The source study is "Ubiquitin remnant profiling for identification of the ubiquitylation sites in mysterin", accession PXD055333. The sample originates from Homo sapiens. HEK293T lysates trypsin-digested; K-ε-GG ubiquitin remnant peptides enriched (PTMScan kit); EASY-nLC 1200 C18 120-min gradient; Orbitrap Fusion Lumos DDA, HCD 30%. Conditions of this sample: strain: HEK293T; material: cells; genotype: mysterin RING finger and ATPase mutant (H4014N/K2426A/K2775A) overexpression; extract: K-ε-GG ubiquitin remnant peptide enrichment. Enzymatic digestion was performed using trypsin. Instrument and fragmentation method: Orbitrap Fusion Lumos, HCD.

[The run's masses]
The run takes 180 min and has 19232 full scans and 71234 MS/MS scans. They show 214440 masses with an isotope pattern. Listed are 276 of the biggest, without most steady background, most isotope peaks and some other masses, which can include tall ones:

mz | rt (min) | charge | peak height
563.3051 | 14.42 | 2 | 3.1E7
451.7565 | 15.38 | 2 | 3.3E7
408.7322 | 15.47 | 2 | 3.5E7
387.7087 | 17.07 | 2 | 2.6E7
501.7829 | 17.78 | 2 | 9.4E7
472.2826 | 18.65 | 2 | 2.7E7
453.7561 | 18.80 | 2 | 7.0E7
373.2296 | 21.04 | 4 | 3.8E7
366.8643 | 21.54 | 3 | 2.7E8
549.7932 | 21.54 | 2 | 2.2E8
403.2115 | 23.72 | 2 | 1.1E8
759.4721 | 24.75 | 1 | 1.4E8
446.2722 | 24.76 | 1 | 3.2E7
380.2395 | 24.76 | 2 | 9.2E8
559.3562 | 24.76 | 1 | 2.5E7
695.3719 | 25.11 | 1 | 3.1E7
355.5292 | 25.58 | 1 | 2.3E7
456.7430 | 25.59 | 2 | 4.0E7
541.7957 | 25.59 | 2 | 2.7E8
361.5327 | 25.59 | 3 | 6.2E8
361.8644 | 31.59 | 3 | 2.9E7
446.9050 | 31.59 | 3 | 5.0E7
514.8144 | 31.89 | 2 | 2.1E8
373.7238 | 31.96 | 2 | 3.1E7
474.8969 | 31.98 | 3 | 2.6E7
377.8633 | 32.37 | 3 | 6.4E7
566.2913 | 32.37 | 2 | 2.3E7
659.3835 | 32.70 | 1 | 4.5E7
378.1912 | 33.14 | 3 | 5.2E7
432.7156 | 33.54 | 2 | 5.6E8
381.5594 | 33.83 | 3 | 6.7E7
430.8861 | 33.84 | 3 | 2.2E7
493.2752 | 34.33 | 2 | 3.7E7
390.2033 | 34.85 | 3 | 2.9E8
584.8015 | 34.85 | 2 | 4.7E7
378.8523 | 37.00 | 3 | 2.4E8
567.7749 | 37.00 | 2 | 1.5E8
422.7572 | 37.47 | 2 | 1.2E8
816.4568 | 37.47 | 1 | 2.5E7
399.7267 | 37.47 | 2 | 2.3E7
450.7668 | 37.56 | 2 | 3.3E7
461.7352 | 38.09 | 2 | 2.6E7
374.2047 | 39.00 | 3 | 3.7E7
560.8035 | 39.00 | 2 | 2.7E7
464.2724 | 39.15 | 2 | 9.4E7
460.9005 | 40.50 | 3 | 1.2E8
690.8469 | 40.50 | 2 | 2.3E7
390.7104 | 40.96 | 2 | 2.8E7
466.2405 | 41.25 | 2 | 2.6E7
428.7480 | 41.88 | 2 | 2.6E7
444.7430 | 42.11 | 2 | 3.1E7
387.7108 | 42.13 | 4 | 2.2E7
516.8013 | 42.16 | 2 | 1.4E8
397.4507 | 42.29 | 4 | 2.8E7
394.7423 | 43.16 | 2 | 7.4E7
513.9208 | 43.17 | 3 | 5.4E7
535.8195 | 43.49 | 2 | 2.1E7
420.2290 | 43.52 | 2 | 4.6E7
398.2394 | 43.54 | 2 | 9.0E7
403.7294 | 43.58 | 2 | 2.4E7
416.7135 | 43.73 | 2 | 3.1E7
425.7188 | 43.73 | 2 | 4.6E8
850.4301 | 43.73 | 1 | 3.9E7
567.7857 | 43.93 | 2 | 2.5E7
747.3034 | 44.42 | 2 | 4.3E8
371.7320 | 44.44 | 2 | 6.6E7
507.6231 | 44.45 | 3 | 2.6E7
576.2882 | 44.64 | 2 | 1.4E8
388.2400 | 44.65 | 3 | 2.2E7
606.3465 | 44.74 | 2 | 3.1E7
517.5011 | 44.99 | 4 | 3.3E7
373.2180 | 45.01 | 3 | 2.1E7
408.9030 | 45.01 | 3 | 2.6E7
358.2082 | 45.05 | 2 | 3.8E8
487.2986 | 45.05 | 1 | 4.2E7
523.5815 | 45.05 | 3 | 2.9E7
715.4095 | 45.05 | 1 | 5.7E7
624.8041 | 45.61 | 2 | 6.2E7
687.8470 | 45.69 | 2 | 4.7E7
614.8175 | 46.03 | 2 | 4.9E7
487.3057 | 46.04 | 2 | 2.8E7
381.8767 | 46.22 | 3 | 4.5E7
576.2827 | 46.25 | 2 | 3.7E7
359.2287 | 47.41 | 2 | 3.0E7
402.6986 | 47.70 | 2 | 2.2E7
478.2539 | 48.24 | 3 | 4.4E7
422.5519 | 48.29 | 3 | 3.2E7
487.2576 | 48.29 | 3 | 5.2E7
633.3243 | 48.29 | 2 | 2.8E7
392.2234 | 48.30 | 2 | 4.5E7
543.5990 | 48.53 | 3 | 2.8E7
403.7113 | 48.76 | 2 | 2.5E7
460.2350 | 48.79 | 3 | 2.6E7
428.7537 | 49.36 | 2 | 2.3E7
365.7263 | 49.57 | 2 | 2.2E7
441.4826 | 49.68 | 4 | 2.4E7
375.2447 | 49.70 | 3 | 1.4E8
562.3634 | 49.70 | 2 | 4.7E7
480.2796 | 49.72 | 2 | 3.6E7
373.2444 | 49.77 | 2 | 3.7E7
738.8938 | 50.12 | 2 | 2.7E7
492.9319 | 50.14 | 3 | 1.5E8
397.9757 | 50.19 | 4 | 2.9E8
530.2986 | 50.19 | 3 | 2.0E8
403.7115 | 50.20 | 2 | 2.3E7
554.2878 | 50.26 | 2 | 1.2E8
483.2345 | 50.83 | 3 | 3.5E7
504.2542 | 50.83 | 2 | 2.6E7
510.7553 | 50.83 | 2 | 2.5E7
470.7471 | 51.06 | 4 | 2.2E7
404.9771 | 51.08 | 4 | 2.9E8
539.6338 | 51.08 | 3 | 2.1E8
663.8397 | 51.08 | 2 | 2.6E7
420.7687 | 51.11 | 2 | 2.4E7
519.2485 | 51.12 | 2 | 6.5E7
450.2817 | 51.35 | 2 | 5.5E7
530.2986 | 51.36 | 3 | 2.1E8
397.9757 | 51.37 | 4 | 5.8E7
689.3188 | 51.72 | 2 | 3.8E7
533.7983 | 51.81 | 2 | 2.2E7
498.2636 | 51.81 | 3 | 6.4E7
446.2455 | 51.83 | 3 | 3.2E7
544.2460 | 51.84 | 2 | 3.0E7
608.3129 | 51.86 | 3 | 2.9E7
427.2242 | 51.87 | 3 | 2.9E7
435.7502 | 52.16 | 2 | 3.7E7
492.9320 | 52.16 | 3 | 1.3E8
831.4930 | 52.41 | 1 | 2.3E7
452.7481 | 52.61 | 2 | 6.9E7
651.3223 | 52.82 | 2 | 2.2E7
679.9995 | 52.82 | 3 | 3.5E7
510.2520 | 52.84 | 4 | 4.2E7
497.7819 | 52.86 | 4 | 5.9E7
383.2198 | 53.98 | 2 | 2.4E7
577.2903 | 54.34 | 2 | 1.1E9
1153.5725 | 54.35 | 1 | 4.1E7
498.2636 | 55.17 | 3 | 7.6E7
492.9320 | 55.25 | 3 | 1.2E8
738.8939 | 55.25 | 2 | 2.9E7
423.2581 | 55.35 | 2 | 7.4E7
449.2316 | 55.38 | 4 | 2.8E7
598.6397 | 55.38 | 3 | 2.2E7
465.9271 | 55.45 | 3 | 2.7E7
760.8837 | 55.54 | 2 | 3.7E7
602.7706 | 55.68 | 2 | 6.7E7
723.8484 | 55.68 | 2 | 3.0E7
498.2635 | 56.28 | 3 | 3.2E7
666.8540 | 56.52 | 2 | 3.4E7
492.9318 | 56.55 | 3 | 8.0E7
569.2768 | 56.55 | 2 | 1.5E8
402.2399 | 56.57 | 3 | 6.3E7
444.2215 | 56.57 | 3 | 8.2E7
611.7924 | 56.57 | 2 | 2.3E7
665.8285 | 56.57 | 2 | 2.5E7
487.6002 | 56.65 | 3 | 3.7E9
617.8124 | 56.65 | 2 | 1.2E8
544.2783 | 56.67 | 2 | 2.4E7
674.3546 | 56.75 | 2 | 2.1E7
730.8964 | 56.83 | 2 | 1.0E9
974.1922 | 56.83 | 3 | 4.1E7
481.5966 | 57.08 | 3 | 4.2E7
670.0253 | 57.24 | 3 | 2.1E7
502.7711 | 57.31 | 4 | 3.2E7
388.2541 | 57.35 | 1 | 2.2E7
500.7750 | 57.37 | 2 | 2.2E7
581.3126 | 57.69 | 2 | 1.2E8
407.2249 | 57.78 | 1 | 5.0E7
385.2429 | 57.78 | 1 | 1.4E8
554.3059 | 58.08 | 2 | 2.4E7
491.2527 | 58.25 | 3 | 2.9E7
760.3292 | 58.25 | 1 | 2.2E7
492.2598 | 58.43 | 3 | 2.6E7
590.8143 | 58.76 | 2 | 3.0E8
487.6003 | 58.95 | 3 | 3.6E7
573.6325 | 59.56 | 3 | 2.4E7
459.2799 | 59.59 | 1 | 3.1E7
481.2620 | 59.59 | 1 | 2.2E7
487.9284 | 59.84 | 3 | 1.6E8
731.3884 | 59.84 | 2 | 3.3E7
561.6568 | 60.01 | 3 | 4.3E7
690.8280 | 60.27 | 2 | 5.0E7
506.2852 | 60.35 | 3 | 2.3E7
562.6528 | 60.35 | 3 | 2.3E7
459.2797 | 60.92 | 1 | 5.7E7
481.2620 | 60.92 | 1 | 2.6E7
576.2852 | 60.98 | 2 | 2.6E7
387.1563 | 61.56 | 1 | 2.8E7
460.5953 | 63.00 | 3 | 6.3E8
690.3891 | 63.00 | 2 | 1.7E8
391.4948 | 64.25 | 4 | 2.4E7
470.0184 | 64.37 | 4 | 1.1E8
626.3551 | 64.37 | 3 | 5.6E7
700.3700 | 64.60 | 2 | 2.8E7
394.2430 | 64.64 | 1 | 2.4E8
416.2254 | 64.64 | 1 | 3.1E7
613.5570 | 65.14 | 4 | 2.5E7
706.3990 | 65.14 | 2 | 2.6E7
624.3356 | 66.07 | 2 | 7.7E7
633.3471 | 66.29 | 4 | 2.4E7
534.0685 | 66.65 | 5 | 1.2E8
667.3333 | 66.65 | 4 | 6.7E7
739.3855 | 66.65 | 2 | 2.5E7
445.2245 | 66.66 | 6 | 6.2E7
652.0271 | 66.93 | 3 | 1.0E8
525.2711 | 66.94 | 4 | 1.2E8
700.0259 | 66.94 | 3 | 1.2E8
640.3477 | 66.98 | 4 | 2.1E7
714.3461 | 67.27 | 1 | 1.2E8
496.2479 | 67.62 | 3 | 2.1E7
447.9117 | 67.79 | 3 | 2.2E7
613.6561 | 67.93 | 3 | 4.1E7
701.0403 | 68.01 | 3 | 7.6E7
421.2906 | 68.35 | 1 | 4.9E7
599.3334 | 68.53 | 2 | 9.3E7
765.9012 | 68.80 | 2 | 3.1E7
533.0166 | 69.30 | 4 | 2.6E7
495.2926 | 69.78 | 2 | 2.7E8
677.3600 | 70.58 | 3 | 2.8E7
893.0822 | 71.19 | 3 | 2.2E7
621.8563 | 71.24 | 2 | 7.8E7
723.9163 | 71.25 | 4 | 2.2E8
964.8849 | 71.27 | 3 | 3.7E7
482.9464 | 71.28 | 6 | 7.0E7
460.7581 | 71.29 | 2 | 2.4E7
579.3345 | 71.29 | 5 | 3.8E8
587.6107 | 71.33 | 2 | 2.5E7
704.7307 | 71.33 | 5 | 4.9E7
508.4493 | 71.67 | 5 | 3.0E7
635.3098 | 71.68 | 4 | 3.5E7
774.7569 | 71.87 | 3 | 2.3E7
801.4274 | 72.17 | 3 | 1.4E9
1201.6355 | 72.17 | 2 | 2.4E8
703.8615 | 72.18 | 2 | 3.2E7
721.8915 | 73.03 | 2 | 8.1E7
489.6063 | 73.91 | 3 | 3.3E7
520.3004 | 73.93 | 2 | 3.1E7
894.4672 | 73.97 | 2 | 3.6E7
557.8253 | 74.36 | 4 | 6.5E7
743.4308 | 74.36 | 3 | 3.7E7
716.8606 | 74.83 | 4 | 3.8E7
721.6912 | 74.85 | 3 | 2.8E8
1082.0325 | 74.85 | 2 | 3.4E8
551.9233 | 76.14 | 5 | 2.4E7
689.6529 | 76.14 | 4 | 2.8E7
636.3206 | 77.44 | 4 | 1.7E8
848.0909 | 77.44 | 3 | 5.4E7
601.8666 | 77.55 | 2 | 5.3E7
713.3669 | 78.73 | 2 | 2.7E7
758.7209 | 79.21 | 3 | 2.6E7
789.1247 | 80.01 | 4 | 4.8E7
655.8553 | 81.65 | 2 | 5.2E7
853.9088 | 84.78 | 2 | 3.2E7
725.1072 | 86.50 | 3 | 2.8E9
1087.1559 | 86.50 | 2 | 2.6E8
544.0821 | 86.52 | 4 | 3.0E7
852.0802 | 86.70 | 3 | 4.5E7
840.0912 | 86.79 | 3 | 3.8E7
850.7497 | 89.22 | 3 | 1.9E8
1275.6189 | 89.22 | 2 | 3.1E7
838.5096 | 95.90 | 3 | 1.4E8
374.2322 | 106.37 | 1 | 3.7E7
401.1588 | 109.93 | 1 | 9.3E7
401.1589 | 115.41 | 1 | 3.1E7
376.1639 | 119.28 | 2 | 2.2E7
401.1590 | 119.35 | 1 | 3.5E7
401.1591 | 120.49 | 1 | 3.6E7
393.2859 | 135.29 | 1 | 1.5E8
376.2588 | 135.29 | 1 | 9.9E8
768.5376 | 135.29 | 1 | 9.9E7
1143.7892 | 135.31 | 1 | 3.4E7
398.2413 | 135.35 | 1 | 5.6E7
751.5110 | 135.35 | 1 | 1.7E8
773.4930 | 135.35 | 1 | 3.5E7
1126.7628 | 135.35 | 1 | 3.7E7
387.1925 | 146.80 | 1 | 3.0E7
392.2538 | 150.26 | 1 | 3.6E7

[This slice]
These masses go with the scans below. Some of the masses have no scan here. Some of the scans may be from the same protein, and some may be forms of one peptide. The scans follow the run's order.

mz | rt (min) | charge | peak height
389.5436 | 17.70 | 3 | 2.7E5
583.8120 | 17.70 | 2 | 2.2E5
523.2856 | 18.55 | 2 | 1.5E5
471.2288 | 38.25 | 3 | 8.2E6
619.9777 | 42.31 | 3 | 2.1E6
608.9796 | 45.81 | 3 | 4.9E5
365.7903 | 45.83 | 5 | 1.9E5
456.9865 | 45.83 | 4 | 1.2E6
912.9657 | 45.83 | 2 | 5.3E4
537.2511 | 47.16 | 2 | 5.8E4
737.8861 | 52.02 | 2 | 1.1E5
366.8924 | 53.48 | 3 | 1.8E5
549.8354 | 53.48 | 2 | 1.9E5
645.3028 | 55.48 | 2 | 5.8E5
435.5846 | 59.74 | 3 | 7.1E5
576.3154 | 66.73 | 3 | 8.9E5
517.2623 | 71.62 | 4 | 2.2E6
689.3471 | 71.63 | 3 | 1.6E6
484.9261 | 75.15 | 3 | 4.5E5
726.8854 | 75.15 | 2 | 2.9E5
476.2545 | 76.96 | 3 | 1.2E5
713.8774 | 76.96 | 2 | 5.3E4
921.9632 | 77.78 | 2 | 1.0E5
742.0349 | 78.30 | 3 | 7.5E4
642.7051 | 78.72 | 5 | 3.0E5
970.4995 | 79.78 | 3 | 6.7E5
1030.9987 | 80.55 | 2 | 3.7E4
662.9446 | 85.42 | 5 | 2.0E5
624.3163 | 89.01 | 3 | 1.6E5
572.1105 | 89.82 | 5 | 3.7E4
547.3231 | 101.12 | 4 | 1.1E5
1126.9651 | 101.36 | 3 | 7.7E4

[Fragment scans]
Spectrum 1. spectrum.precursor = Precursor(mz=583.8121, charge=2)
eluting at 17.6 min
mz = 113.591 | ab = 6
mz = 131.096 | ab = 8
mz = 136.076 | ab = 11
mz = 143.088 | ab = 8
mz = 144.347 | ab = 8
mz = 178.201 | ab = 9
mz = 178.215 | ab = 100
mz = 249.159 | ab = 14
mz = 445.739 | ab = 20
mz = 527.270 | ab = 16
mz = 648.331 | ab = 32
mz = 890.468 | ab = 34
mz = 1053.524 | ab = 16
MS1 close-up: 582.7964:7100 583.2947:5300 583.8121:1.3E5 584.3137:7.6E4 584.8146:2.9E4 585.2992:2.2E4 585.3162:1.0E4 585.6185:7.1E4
What it could be:
1. IYK[GG]TDREK, 90%
Assigned peaks: Imm-Y (136.076) | a2 (249.159) | y6^2+ (445.739) | y7^2+ (527.270) | y5 (648.331) | y6 (890.468) | y7 (1053.524)

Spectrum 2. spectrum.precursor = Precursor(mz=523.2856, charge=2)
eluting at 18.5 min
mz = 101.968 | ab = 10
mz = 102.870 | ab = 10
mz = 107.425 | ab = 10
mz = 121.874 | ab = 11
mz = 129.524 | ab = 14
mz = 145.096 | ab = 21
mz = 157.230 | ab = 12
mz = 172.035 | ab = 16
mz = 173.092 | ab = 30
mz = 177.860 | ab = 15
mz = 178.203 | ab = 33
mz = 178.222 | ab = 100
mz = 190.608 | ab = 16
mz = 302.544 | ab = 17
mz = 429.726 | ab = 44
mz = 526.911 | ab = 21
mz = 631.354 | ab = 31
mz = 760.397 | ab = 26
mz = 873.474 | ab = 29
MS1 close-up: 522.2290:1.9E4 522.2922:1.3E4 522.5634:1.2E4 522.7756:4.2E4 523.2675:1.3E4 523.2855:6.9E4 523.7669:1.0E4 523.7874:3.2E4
What it could be:
1. TALENQK[GG]K, 70%
2. TALENQKK[GG], 15%
The fragments leave the site open.
Assigned peaks, assuming the first: a2 (145.096) | b2 (173.092) | y4 (631.354) | y5 (760.397) | y6 (873.474)

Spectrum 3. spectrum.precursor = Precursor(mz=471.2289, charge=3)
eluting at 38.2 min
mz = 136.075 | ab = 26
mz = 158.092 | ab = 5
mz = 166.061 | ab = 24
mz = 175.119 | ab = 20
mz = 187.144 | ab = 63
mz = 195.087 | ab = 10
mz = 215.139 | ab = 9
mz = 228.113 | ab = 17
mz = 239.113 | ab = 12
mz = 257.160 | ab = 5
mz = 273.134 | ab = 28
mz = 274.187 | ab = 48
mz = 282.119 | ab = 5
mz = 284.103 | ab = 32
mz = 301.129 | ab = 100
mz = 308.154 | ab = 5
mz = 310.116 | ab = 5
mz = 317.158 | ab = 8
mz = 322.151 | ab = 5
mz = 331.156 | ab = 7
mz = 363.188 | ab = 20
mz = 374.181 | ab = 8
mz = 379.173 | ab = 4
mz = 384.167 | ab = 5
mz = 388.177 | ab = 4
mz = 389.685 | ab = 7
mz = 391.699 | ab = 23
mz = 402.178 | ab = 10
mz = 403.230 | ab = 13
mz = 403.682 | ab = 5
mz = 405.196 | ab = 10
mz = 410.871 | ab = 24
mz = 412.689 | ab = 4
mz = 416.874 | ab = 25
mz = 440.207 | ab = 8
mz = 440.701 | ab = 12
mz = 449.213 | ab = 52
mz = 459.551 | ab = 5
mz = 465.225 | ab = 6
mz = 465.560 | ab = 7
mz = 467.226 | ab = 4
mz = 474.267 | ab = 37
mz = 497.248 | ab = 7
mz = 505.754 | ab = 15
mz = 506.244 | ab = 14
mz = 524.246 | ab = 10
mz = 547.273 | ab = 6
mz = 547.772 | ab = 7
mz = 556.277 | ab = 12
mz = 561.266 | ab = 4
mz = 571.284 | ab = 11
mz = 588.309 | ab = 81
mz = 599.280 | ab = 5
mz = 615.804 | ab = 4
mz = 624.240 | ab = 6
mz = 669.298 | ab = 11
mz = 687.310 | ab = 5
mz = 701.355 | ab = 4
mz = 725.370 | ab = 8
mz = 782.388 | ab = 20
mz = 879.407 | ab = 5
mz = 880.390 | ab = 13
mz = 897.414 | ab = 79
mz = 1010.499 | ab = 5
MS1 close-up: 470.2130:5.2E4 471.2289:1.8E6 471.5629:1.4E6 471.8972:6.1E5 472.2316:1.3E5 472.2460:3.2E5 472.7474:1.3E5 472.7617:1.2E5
What it could be: none found

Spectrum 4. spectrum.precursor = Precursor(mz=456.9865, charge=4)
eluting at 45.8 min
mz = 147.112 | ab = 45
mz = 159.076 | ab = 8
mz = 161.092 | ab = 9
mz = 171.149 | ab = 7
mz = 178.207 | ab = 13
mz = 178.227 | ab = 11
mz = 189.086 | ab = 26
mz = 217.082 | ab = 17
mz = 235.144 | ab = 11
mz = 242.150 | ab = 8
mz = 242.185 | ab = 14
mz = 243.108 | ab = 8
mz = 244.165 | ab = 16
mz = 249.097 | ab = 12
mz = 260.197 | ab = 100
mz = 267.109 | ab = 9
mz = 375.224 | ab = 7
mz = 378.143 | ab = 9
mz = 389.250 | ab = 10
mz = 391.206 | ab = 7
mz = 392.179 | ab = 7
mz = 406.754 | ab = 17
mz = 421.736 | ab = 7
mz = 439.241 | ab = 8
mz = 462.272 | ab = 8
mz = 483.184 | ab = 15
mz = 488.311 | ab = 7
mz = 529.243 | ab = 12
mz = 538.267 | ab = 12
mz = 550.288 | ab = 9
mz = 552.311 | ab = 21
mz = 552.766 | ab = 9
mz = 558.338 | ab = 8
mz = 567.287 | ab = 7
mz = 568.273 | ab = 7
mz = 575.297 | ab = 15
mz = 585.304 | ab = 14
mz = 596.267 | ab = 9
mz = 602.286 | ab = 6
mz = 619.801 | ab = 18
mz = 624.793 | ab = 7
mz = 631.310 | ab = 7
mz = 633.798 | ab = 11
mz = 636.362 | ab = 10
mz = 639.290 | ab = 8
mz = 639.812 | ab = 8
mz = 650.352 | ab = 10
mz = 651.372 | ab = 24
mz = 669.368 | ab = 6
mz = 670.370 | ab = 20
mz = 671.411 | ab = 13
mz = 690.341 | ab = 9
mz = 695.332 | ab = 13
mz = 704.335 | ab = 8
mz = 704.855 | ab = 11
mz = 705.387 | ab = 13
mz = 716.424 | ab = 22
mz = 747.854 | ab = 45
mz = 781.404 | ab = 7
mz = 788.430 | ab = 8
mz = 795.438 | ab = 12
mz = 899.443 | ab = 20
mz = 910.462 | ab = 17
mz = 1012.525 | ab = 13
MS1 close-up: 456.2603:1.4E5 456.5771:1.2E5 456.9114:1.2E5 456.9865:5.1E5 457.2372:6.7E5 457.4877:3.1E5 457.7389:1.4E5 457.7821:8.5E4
What it could be:
1. ASEEHLK[GG]QHYIDLK, 99%
Assigned peaks: y1 (147.112) | b2 (159.076) | y2-H2O (242.185) | y2 (260.197) | y3 (375.224) | internal-YID (392.179) | internal-SEEH (483.184) | y4 (488.311) | internal-HYID (529.243) | y13^3+ (585.304) | y9^2+ (636.362) | y5 (651.372) | y6 (788.430)

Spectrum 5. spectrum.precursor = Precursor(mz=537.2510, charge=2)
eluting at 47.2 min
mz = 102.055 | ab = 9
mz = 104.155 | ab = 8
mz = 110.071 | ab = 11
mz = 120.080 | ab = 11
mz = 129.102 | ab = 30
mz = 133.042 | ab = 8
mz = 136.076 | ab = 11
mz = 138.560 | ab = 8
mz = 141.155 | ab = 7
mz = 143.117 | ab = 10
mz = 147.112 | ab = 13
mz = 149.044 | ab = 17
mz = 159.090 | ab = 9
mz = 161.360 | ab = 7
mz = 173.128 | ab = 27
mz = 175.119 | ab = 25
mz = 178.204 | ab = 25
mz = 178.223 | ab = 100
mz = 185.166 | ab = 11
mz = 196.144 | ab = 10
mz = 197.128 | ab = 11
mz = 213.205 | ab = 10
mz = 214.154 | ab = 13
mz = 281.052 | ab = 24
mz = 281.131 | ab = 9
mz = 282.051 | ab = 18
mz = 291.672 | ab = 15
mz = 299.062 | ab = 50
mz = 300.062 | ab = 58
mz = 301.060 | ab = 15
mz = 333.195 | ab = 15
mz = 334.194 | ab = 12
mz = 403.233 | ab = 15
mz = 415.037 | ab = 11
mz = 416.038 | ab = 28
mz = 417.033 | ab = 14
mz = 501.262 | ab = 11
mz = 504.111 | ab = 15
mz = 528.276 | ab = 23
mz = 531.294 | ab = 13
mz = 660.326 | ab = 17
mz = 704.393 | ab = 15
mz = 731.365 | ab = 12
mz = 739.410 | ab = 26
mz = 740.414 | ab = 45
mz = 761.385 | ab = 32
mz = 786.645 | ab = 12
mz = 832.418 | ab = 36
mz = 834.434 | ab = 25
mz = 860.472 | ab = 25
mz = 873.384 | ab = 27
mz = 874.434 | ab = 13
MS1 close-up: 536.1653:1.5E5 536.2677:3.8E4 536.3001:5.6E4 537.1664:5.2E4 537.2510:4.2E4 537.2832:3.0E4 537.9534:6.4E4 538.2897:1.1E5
What it could be: no reliable match

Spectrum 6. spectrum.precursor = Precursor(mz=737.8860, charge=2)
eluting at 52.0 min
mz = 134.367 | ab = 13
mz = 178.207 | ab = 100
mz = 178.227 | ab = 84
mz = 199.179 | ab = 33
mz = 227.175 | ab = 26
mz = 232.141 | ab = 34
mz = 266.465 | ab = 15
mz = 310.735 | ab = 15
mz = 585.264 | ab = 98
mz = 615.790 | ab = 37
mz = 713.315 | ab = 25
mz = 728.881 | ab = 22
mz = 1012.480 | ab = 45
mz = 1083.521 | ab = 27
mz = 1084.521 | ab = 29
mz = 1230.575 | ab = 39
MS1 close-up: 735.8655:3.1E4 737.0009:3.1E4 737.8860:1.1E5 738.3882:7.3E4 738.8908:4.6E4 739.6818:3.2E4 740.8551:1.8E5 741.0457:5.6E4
What it could be: no peptide assigned

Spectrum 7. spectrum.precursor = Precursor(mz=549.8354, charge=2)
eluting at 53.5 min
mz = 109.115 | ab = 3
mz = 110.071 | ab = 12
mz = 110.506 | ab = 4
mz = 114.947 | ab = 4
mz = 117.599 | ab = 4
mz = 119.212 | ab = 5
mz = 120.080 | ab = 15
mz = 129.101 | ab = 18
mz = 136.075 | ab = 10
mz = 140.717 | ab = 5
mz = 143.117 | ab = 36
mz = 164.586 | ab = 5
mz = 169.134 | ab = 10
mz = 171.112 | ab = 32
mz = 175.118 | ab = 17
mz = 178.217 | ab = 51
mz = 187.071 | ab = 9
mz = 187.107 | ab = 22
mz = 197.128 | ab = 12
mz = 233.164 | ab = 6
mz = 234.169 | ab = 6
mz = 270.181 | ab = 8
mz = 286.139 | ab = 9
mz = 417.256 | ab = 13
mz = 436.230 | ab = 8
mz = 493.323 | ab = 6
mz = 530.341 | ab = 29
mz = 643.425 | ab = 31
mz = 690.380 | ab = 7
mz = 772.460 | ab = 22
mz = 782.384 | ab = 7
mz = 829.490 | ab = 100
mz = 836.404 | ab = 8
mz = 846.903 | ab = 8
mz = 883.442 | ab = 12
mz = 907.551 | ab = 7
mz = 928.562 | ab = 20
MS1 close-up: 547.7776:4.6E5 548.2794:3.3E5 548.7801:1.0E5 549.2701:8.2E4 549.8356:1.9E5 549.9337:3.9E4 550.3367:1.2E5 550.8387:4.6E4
What it could be:
1. GLVGEIIK[GG]R, 99%
Assigned peaks: a2 (143.117) | b2 (171.112) | y1 (175.118) | internal-GE (187.071) | b3 (270.181) | internal-VGE (286.139) | y2 (417.256) | y3 (530.341) | y4 (643.425) | y5 (772.460) | y6 (829.490) | y7 (928.562)

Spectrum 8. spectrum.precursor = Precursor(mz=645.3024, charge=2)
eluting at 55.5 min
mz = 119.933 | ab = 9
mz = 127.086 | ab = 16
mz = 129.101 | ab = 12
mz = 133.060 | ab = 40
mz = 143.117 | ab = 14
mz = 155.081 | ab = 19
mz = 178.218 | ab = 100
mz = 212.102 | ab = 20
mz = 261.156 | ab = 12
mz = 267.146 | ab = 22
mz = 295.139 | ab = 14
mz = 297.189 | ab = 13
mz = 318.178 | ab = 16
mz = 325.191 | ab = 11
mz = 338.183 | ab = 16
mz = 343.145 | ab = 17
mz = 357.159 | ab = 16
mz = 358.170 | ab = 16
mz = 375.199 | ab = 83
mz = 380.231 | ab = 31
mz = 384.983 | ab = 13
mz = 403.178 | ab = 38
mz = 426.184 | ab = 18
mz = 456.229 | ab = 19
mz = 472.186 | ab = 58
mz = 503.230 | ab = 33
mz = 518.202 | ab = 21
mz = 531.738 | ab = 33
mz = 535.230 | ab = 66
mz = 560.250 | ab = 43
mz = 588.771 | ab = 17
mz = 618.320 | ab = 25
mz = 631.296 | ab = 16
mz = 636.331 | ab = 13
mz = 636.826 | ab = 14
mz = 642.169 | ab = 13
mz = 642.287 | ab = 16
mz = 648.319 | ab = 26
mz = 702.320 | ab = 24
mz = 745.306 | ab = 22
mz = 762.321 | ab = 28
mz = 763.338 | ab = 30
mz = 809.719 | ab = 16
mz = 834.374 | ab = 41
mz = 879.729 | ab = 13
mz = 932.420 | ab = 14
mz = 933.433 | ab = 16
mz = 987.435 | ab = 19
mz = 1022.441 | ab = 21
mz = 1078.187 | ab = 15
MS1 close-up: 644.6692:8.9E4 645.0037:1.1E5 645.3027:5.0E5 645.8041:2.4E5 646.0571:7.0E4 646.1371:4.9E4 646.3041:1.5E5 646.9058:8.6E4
What it could be:
1. LGPGMADIC[Carbamidomethyl]K[GG]N, 99%
Assigned peaks: y1 (133.060) | a2 (143.117) | internal-GPG (212.102) | b4 (325.191) | internal-GPGM (343.145) | internal-PGMA (357.159) | y2-NH3 (358.170) | y2 (375.199) | b5 (456.229) | internal-PGMAD (472.186) | y3-NH3 (518.202) | y3 (535.230) | y9^2+ (560.250) | y10^2+ (588.771) | y4-NH3 (631.296) | b7 (642.287) | y4 (648.319) | y5 (763.338) | y6 (834.374) | y8 (1022.441)

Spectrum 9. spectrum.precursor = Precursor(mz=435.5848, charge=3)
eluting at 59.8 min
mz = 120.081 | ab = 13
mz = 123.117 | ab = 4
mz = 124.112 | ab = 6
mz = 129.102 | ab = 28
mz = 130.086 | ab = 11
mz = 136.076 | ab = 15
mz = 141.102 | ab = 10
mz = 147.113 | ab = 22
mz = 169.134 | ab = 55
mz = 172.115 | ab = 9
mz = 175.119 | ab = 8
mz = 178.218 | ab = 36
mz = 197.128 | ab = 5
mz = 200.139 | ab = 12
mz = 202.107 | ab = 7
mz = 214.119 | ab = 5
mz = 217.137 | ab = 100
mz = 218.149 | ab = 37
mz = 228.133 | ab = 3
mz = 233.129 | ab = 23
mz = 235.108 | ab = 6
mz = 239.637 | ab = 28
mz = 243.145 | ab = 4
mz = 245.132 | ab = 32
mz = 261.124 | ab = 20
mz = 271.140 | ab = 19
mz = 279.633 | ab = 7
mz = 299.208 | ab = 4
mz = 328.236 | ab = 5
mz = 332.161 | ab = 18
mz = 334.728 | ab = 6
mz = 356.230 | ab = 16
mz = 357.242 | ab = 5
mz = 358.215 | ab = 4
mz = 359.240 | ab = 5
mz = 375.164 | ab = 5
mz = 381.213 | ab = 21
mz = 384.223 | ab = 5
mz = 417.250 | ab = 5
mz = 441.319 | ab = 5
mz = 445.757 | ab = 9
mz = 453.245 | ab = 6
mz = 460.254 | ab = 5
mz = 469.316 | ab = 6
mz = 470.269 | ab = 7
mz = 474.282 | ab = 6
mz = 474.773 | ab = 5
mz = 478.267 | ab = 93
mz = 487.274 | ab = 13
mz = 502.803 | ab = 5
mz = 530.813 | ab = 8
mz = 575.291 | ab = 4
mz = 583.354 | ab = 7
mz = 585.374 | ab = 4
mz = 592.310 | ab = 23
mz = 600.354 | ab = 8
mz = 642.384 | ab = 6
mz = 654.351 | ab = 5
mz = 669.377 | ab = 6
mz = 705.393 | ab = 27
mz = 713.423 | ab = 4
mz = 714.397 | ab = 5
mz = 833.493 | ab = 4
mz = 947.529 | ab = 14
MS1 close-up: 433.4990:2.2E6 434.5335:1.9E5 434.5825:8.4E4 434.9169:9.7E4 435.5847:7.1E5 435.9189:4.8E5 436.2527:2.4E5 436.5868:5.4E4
What it could be:
1. IMLK[GG]LNPYAK, 99%
Assigned peaks: y1-H2O (129.102) | y1-NH3 (130.086) | Imm-Y (136.076) | y1 (147.113) | y2-H2O (200.139) | a2 (217.137) | y2 (218.149) | internal-LN (228.133) | internal-PY-CO (233.129) | internal-YA (235.108) | y4^2+ (239.637) | b2 (245.132) | internal-PY (261.124) | internal-LK[GG]-CO (328.236) | internal-PYA (332.161) | internal-LK[GG] (356.230) | b3 (358.215) | internal-NPY (375.164) | y3 (381.213) | y4-H2O (460.254) | internal-LK[GG]L (469.316) | internal-K[GG]LN (470.269) | y4 (478.267) | y8^2+ (530.813) | internal-LK[GG]LN (583.354) | y5 (592.310) | b4 (600.354) | y6 (705.393) | y7 (947.529)

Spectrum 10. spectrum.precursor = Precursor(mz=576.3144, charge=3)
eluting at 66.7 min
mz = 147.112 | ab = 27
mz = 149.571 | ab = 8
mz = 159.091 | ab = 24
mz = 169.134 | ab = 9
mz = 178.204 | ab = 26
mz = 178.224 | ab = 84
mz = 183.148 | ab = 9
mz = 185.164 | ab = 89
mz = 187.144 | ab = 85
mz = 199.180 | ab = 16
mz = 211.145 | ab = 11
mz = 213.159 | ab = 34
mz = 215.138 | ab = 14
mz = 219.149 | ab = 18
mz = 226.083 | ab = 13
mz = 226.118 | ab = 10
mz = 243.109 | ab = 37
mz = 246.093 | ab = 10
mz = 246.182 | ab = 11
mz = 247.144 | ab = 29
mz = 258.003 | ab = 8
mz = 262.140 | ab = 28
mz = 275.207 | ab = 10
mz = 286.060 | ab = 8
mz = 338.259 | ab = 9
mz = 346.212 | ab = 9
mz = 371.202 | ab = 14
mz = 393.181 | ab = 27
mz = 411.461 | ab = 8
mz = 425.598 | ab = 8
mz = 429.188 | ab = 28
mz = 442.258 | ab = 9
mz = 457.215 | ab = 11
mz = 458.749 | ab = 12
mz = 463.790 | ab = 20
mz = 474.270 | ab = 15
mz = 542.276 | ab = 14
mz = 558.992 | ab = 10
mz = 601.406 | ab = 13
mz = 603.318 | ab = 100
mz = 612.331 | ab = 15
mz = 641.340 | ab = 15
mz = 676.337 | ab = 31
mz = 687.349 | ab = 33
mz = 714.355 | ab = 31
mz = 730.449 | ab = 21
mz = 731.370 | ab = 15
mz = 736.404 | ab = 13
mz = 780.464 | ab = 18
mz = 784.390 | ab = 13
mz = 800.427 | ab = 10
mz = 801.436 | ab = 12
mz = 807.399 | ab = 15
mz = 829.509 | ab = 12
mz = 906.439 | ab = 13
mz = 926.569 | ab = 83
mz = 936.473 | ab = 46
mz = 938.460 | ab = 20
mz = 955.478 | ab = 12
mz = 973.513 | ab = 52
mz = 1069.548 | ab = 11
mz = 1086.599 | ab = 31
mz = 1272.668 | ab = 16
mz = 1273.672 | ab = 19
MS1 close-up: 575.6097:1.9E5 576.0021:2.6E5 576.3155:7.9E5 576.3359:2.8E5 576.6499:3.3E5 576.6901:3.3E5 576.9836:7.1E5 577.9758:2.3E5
What it could be:
1. LVNQWIK[GG]QPLMDK, 99%
Assigned peaks: y1 (147.112) | Imm-W (159.091) | a2 (185.164) | b2 (213.159) | y2 (262.140) | y3 (393.181) | internal-NQW (429.188) | internal-PLMD (457.215) | y5 (603.318) | b5 (641.340) | y6-NH3 (714.355) | y6 (731.370) | b6-H2O (736.404) | y7 (973.513) | y8 (1086.599) | y9 (1272.668) | y9 isotope (1273.672)

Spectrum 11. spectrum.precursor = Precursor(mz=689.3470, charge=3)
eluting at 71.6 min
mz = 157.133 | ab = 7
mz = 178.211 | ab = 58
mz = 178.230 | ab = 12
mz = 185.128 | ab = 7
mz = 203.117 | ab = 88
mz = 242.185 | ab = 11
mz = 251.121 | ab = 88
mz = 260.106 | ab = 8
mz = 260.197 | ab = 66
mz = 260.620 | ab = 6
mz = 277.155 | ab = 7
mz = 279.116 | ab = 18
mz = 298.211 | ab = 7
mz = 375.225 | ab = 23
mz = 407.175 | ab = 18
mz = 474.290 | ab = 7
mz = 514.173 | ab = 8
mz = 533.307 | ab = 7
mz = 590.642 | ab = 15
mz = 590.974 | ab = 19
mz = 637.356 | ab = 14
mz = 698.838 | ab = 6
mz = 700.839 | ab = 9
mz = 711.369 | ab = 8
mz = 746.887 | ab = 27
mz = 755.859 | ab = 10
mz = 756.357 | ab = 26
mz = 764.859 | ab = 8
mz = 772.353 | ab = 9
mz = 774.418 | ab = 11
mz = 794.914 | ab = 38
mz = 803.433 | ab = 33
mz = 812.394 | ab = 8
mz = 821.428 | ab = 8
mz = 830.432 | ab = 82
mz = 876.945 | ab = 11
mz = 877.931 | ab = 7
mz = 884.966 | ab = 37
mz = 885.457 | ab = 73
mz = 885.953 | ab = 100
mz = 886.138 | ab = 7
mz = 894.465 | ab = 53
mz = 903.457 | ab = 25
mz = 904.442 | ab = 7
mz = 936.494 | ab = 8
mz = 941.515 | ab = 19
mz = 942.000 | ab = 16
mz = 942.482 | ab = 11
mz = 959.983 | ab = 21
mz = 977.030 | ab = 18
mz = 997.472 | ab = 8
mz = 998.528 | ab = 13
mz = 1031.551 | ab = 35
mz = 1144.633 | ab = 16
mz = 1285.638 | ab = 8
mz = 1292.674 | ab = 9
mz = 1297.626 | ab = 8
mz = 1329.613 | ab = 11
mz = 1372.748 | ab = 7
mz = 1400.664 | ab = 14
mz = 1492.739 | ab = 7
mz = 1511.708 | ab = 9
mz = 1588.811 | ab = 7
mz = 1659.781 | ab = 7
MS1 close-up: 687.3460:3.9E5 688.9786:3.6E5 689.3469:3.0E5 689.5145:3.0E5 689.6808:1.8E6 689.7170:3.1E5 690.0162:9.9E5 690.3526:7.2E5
What it could be:
1. FMQASEDLLKEHYVDLK, 99%
Assigned peaks: y2-H2O (242.185) | a2 (251.121) | internal-MQ (260.106) | y2 (260.197) | b2 (279.116) | y3 (375.225) | b3 (407.175) | y4 (474.290) | y5 (637.356) | y6 (774.418) | y13^2+ (794.914) | y14-H2O^2+ (821.428) | y14^2+ (830.432) | y15-NH3^2+ (885.953) | y15^2+ (894.465) | y7 (903.457) | y16^2+ (959.983) | y8 (1031.551) | y9 (1144.633) | y11 (1372.748) | y13 (1588.811)

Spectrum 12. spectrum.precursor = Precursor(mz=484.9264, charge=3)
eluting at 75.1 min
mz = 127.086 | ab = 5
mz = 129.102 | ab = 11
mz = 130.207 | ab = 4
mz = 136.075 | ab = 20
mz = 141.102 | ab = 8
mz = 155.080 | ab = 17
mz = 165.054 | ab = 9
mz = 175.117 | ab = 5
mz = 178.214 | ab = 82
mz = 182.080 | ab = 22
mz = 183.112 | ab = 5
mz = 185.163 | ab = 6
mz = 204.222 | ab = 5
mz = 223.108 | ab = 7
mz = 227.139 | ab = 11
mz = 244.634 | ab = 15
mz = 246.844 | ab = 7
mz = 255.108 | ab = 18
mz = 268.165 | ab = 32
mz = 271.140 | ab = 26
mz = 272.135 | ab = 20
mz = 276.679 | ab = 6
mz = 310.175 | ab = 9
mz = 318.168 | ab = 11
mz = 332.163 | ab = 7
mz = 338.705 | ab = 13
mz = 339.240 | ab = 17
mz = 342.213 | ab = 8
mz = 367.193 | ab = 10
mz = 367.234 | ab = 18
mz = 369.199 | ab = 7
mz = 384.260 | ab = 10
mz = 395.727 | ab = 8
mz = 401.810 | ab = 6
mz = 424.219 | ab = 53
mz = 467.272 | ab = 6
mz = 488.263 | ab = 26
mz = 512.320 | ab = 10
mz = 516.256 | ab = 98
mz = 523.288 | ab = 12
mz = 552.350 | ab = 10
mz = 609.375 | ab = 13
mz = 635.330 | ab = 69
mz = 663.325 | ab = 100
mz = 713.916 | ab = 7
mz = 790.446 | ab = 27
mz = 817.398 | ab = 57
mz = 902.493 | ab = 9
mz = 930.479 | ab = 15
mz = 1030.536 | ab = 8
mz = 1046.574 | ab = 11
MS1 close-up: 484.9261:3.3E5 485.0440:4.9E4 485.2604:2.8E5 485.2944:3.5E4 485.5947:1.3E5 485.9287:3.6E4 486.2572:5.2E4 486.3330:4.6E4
What it could be:
1. DRPFFPGLVK[GG]Y, 99%
Assigned peaks: internal-PG-CO (127.086) | Imm-Y (136.075) | internal-PG (155.080) | y1 (182.080) | b2-NH3 (255.108) | internal-PGL (268.165) | b2 (272.135) | y4-NH3^2+ (310.175) | b5^2+ (332.163) | internal-VK[GG] (342.213) | internal-PGLV (367.234) | y6^2+ (395.727) | y2 (424.219) | a4 (488.263) | internal-GLVK[GG] (512.320) | b4 (516.256) | y3 (523.288) | internal-PGLVK[GG] (609.375) | a5 (635.330) | b5 (663.325) | y6 (790.446) | b7 (817.398) | a8 (902.493) | b8 (930.479)

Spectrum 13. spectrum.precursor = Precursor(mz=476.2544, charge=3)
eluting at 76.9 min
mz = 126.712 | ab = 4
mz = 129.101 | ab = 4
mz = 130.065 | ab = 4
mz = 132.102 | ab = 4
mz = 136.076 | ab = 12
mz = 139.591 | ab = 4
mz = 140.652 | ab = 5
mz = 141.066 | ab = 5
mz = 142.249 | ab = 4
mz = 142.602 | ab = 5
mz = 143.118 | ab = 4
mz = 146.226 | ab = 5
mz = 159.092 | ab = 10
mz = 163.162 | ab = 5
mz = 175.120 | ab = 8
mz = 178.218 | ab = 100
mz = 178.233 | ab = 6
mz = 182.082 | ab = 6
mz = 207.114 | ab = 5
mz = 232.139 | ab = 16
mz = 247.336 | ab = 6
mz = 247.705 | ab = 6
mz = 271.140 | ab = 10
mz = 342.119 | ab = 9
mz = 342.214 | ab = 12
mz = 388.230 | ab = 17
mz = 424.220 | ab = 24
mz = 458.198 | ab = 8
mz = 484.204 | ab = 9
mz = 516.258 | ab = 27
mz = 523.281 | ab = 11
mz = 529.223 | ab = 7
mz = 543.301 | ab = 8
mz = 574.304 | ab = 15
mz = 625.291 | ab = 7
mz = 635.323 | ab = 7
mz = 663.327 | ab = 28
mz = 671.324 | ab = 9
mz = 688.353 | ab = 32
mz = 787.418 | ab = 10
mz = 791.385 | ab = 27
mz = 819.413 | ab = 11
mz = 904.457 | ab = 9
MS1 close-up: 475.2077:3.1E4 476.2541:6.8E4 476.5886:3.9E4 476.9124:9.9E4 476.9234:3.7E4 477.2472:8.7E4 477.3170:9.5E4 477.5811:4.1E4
What it could be:
1. DRPFFAGLVK[GG]Y, 99%
Assigned peaks: Imm-Y (136.076) | y1 (182.082) | y2 (424.220) | b4 (516.258) | b5 (663.327) | b7 (791.385)

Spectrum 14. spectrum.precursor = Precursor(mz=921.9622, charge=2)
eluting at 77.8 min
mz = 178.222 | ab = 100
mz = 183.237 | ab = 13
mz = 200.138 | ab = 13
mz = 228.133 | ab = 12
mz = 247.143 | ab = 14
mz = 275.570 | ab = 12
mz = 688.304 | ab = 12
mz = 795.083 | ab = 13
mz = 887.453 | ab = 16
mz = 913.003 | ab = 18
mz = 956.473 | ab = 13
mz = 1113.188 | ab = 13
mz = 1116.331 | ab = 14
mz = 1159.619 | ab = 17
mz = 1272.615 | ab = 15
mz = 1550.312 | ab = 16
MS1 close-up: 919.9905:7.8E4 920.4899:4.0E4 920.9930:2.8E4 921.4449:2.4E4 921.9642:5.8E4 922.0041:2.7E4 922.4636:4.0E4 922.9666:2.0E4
What it could be:
1. NLETLQQELGIEGENR, 60%
2. another sequence or form, 40%
Assigned peaks: a2 (200.138) | b2 (228.133) | y8 (887.453) | b8 (956.473) | y11 (1272.615)

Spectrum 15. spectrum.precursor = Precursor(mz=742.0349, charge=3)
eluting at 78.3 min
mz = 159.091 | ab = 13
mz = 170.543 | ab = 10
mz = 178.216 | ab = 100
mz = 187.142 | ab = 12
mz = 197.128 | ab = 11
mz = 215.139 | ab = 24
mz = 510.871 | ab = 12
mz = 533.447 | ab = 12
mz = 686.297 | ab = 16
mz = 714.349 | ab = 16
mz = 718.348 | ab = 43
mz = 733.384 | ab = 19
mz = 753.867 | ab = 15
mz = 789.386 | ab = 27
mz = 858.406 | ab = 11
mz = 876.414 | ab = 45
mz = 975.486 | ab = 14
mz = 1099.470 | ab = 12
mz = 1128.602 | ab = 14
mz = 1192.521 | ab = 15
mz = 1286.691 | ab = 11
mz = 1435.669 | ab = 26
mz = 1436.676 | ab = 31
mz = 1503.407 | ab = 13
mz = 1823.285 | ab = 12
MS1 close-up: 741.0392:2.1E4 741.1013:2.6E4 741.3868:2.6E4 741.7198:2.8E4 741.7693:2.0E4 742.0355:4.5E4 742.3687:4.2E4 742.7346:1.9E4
What it could be:
1. EIFTNLAPFSEVSADGEK[GG]R, 90%
Assigned peaks: a2 (215.139) | y5 (718.348) | y13^2+ (753.867) | y6 (789.386) | y7-H2O (858.406) | y7 (876.414) | y8 (975.486) | y12 (1435.669) | y12 isotope (1436.676)

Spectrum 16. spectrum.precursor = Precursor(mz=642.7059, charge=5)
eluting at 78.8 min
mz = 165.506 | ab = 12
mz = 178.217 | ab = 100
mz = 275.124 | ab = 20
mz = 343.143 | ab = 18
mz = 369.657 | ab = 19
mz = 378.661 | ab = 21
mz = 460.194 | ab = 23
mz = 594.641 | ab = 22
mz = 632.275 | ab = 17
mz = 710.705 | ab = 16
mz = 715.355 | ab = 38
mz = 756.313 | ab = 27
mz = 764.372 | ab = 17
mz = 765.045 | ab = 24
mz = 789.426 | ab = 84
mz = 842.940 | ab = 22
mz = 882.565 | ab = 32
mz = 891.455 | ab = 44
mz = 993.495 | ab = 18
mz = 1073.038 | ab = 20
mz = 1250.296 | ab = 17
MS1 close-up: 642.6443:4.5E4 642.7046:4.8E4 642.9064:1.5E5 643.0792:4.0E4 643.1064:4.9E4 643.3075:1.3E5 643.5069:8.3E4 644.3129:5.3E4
What it could be:
1. HHHTDGAYFGTGFPHMLFMVHPEYRPK, 90%
Assigned peaks: b2 (275.124) | b6^2+ (343.143) | b7-H2O^2+ (369.657) | b7^2+ (378.661) | b8^2+ (460.194) | y14^3+ (594.641) | b12-H2O^2+ (632.275) | y18^3+ (715.355) | b7 (756.313) | y19^3+ (764.372) | y6 (789.426) | y14^2+ (891.455) | y16^2+ (993.495)

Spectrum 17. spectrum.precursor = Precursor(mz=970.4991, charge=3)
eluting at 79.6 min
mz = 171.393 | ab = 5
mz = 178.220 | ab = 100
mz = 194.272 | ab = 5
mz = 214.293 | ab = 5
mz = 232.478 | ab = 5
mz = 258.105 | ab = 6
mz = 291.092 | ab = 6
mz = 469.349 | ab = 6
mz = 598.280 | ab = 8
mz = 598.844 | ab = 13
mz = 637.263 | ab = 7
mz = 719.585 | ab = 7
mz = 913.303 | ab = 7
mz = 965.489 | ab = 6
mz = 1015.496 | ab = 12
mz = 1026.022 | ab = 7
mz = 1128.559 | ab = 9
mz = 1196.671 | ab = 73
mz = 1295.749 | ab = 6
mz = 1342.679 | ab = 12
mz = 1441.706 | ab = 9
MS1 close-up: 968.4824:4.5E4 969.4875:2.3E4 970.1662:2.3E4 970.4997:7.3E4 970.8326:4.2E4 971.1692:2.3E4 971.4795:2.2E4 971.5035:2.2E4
What it could be: unassigned

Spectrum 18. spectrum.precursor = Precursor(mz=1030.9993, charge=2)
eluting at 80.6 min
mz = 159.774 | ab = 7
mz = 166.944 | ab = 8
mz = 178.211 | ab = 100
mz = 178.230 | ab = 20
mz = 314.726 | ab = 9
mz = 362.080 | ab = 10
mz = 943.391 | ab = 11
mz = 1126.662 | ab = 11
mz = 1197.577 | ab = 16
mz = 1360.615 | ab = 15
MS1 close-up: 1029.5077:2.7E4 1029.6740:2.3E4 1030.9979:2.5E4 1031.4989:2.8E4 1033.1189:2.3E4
What it could be:
1. MNLTQLYGSNTAGYIVC[Carbamidomethyl]R, 60%
2. another sequence or form, 40%
Assigned peaks: y11 (1197.577) | y12 (1360.615)

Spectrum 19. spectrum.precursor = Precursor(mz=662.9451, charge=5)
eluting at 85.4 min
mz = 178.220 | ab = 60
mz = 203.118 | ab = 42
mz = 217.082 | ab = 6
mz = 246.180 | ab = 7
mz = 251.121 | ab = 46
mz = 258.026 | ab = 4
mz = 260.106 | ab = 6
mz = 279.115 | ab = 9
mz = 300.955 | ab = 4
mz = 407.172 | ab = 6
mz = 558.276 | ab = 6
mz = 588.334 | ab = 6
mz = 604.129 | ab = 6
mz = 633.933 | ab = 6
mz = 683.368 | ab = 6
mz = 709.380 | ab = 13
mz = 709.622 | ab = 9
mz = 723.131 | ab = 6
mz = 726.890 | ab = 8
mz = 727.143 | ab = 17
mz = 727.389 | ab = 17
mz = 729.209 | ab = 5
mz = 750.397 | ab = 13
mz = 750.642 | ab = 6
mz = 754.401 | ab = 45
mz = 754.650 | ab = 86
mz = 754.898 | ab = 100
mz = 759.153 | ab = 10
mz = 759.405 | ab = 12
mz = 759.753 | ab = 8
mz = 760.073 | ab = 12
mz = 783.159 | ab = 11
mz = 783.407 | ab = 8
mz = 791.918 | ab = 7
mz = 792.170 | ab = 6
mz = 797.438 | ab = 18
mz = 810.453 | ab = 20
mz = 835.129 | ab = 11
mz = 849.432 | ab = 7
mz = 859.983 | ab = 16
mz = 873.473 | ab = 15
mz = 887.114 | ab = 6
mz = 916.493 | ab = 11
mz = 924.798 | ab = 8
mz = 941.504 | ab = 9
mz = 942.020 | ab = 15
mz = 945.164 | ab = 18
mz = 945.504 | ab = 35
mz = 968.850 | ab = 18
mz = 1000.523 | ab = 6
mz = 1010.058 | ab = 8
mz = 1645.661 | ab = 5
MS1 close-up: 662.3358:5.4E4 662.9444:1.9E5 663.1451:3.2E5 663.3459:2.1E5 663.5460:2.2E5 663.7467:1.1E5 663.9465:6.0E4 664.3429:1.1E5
What it could be:
1. FMQASEDLLKEHYVDLK[GG]DRPFFAGLVK, 50%
2. FMQASEDLLKEHYVDLKDRPFFAGLVK[GG], 35%
The fragments leave the site open.
Assigned peaks, assuming the first: y2 (246.180) | a2 (251.121) | b2 (279.115) | b3 (407.172) | y18^3+ (759.405) | y13^2+ (810.453) | y14^2+ (859.983) | y15^2+ (941.504) | y23^3+ (945.164) | y23^3+ isotope (945.504) | y24^3+ (968.850) | y16^2+ (1010.058)

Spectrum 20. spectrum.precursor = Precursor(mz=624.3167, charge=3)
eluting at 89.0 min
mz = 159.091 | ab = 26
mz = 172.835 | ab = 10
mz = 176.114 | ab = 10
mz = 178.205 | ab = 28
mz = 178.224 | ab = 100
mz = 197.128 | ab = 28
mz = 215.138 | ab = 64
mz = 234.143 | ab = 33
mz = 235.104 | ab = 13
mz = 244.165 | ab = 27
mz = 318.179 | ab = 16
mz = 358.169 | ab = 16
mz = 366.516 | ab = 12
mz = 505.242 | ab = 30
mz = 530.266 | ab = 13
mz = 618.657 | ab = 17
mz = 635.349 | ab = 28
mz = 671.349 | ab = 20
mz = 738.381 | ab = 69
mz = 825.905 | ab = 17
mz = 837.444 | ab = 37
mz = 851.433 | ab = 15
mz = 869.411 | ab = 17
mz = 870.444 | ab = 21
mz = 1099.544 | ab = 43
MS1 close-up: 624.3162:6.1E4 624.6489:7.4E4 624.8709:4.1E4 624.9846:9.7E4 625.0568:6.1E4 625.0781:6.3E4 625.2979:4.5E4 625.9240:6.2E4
What it could be:
1. EITWK[GG]DFVNNYLSK, 90%
Assigned peaks: Imm-W (159.091) | a2 (215.138) | y2 (234.143) | internal-K[GG]DF (505.242) | b4 (530.266) | y10^2+ (671.349) | y6 (738.381) | y7 (837.444) | b6-H2O (869.411) | y9 (1099.544)

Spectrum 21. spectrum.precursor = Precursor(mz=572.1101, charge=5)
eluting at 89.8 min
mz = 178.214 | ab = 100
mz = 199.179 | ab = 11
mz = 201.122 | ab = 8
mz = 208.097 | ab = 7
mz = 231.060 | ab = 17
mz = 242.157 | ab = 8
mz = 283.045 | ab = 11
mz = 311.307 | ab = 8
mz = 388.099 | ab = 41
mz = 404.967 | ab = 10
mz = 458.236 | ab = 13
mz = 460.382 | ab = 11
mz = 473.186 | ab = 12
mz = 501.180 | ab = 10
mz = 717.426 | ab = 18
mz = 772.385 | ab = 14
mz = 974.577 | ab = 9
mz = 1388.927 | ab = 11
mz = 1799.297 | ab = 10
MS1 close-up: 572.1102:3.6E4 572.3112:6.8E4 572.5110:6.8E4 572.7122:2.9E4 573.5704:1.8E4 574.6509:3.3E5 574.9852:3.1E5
What it could be:
1. SRVDLSNVLDLHAFDSLSGISLQK[GG]K, 50%
2. SRVDLSNVLDLHAFDSLSGISLQKK[GG], 10%
3. another sequence or form, 40%
The fragments leave the site open.
Assigned peaks, assuming the first: b4 (458.236) | y5 (717.426) | b7 (772.385) | y8 (974.577)

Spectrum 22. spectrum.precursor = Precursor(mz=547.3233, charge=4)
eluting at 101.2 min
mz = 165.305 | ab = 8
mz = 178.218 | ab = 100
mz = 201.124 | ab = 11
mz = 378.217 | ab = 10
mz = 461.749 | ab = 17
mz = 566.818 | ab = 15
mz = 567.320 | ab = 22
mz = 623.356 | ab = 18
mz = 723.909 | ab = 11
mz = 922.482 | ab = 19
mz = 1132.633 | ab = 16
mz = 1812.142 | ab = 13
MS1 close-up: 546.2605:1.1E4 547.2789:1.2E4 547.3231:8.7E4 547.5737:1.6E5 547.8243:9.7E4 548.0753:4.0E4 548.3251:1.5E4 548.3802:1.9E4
What it could be:
1. SSINILLSLLPLPHHFGTVK, 60%
2. another sequence or form, 40%
Assigned peaks: y10^3+ (378.217) | y8^2+ (461.749) | y10^2+ (566.818) | y11^2+ (623.356) | y8 (922.482) | y10 (1132.633)

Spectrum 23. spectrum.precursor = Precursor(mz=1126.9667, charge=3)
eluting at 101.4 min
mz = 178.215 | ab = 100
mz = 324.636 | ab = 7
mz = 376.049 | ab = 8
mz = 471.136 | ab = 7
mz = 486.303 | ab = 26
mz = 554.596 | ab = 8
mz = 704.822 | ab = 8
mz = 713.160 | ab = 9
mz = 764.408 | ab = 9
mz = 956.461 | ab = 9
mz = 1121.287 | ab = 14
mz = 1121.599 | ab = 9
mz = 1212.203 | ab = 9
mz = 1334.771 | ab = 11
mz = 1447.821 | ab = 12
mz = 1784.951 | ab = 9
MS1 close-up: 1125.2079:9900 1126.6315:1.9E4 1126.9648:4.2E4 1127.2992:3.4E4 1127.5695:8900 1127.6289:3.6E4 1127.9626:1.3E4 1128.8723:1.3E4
What it could be: no peptide assigned

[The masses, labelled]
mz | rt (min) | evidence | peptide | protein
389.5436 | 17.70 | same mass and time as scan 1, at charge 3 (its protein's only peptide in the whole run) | IYK[GG]TDREK | UBE2D2 (rests on one peptide)
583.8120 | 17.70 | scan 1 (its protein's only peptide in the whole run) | IYK[GG]TDREK | UBE2D2 (rests on one peptide)
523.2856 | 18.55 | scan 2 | TALENQK[GG]K (site uncertain) | STX4
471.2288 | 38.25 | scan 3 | unlabelled | -
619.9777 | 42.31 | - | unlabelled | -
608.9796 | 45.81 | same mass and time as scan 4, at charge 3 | ASEEHLK[GG]QHYIDLK | NME2 (or a close relative)
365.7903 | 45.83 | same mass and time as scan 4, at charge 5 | ASEEHLK[GG]QHYIDLK | NME2 (or a close relative)
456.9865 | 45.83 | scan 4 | ASEEHLK[GG]QHYIDLK | NME2 (or a close relative)
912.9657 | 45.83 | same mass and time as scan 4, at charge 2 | ASEEHLK[GG]QHYIDLK | NME2 (or a close relative)
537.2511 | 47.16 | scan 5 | unlabelled | -
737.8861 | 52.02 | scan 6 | unlabelled | -
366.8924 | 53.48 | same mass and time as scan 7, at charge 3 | GLVGEIIK[GG]R | NME2 (or a close relative)
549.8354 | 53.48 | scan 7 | GLVGEIIK[GG]R | NME2 (or a close relative)
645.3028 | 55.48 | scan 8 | LGPGMADIC[Carbamidomethyl]K[GG]N | PSAP
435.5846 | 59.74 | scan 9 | IMLK[GG]LNPYAK | RPL4
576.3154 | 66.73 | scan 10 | LVNQWIK[GG]QPLMDK | MSH2
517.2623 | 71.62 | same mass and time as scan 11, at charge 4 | FMQASEDLLKEHYVDLK | NME2 (or a close relative)
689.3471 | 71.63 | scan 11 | FMQASEDLLKEHYVDLK | NME2 (or a close relative)
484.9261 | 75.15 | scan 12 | DRPFFPGLVK[GG]Y | NME2 (or a close relative)
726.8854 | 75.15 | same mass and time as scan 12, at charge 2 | DRPFFPGLVK[GG]Y | NME2 (or a close relative)
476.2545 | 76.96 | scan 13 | DRPFFAGLVK[GG]Y | NME2 (or a close relative)
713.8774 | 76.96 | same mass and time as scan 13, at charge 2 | DRPFFAGLVK[GG]Y | NME2 (or a close relative)
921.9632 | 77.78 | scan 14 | NLETLQQELGIEGENR (uncertain) | AFG3L2, if the peptide is right
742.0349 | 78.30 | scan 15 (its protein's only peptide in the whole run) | EIFTNLAPFSEVSADGEK[GG]R | DENND10 (or a close relative) (rests on one peptide)
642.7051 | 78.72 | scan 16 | HHHTDGAYFGTGFPHMLFMVHPEYRPK | CSNK2B
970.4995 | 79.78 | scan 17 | unlabelled | -
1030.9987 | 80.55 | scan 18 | MNLTQLYGSNTAGYIVC[Carbamidomethyl]R (uncertain) | NUP160, if the peptide is right
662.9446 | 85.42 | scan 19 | FMQASEDLLKEHYVDLK[GG]DRPFFAGLVK (site uncertain) | NME2 (or a close relative)
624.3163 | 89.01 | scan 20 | EITWK[GG]DFVNNYLSK | AFG3L2
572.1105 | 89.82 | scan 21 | SRVDLSNVLDLHAFDSLSGISLQK[GG]K (uncertain) | ZNG1A (or a close relative), if the peptide is right
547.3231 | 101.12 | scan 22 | SSINILLSLLPLPHHFGTVK (uncertain) | RALGAPB, if the peptide is right
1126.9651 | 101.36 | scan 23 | unlabelled | -

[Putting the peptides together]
- Scans 4, 7, 11, 12, 13 and 19: 6 peptides of Isoform 3 of Nucleoside diphosphate kinase B (NME2, P22392-2). These scans cover residues 19-27, 40-67 and 158-182 of its 267 residues. Each could also come from a close relative.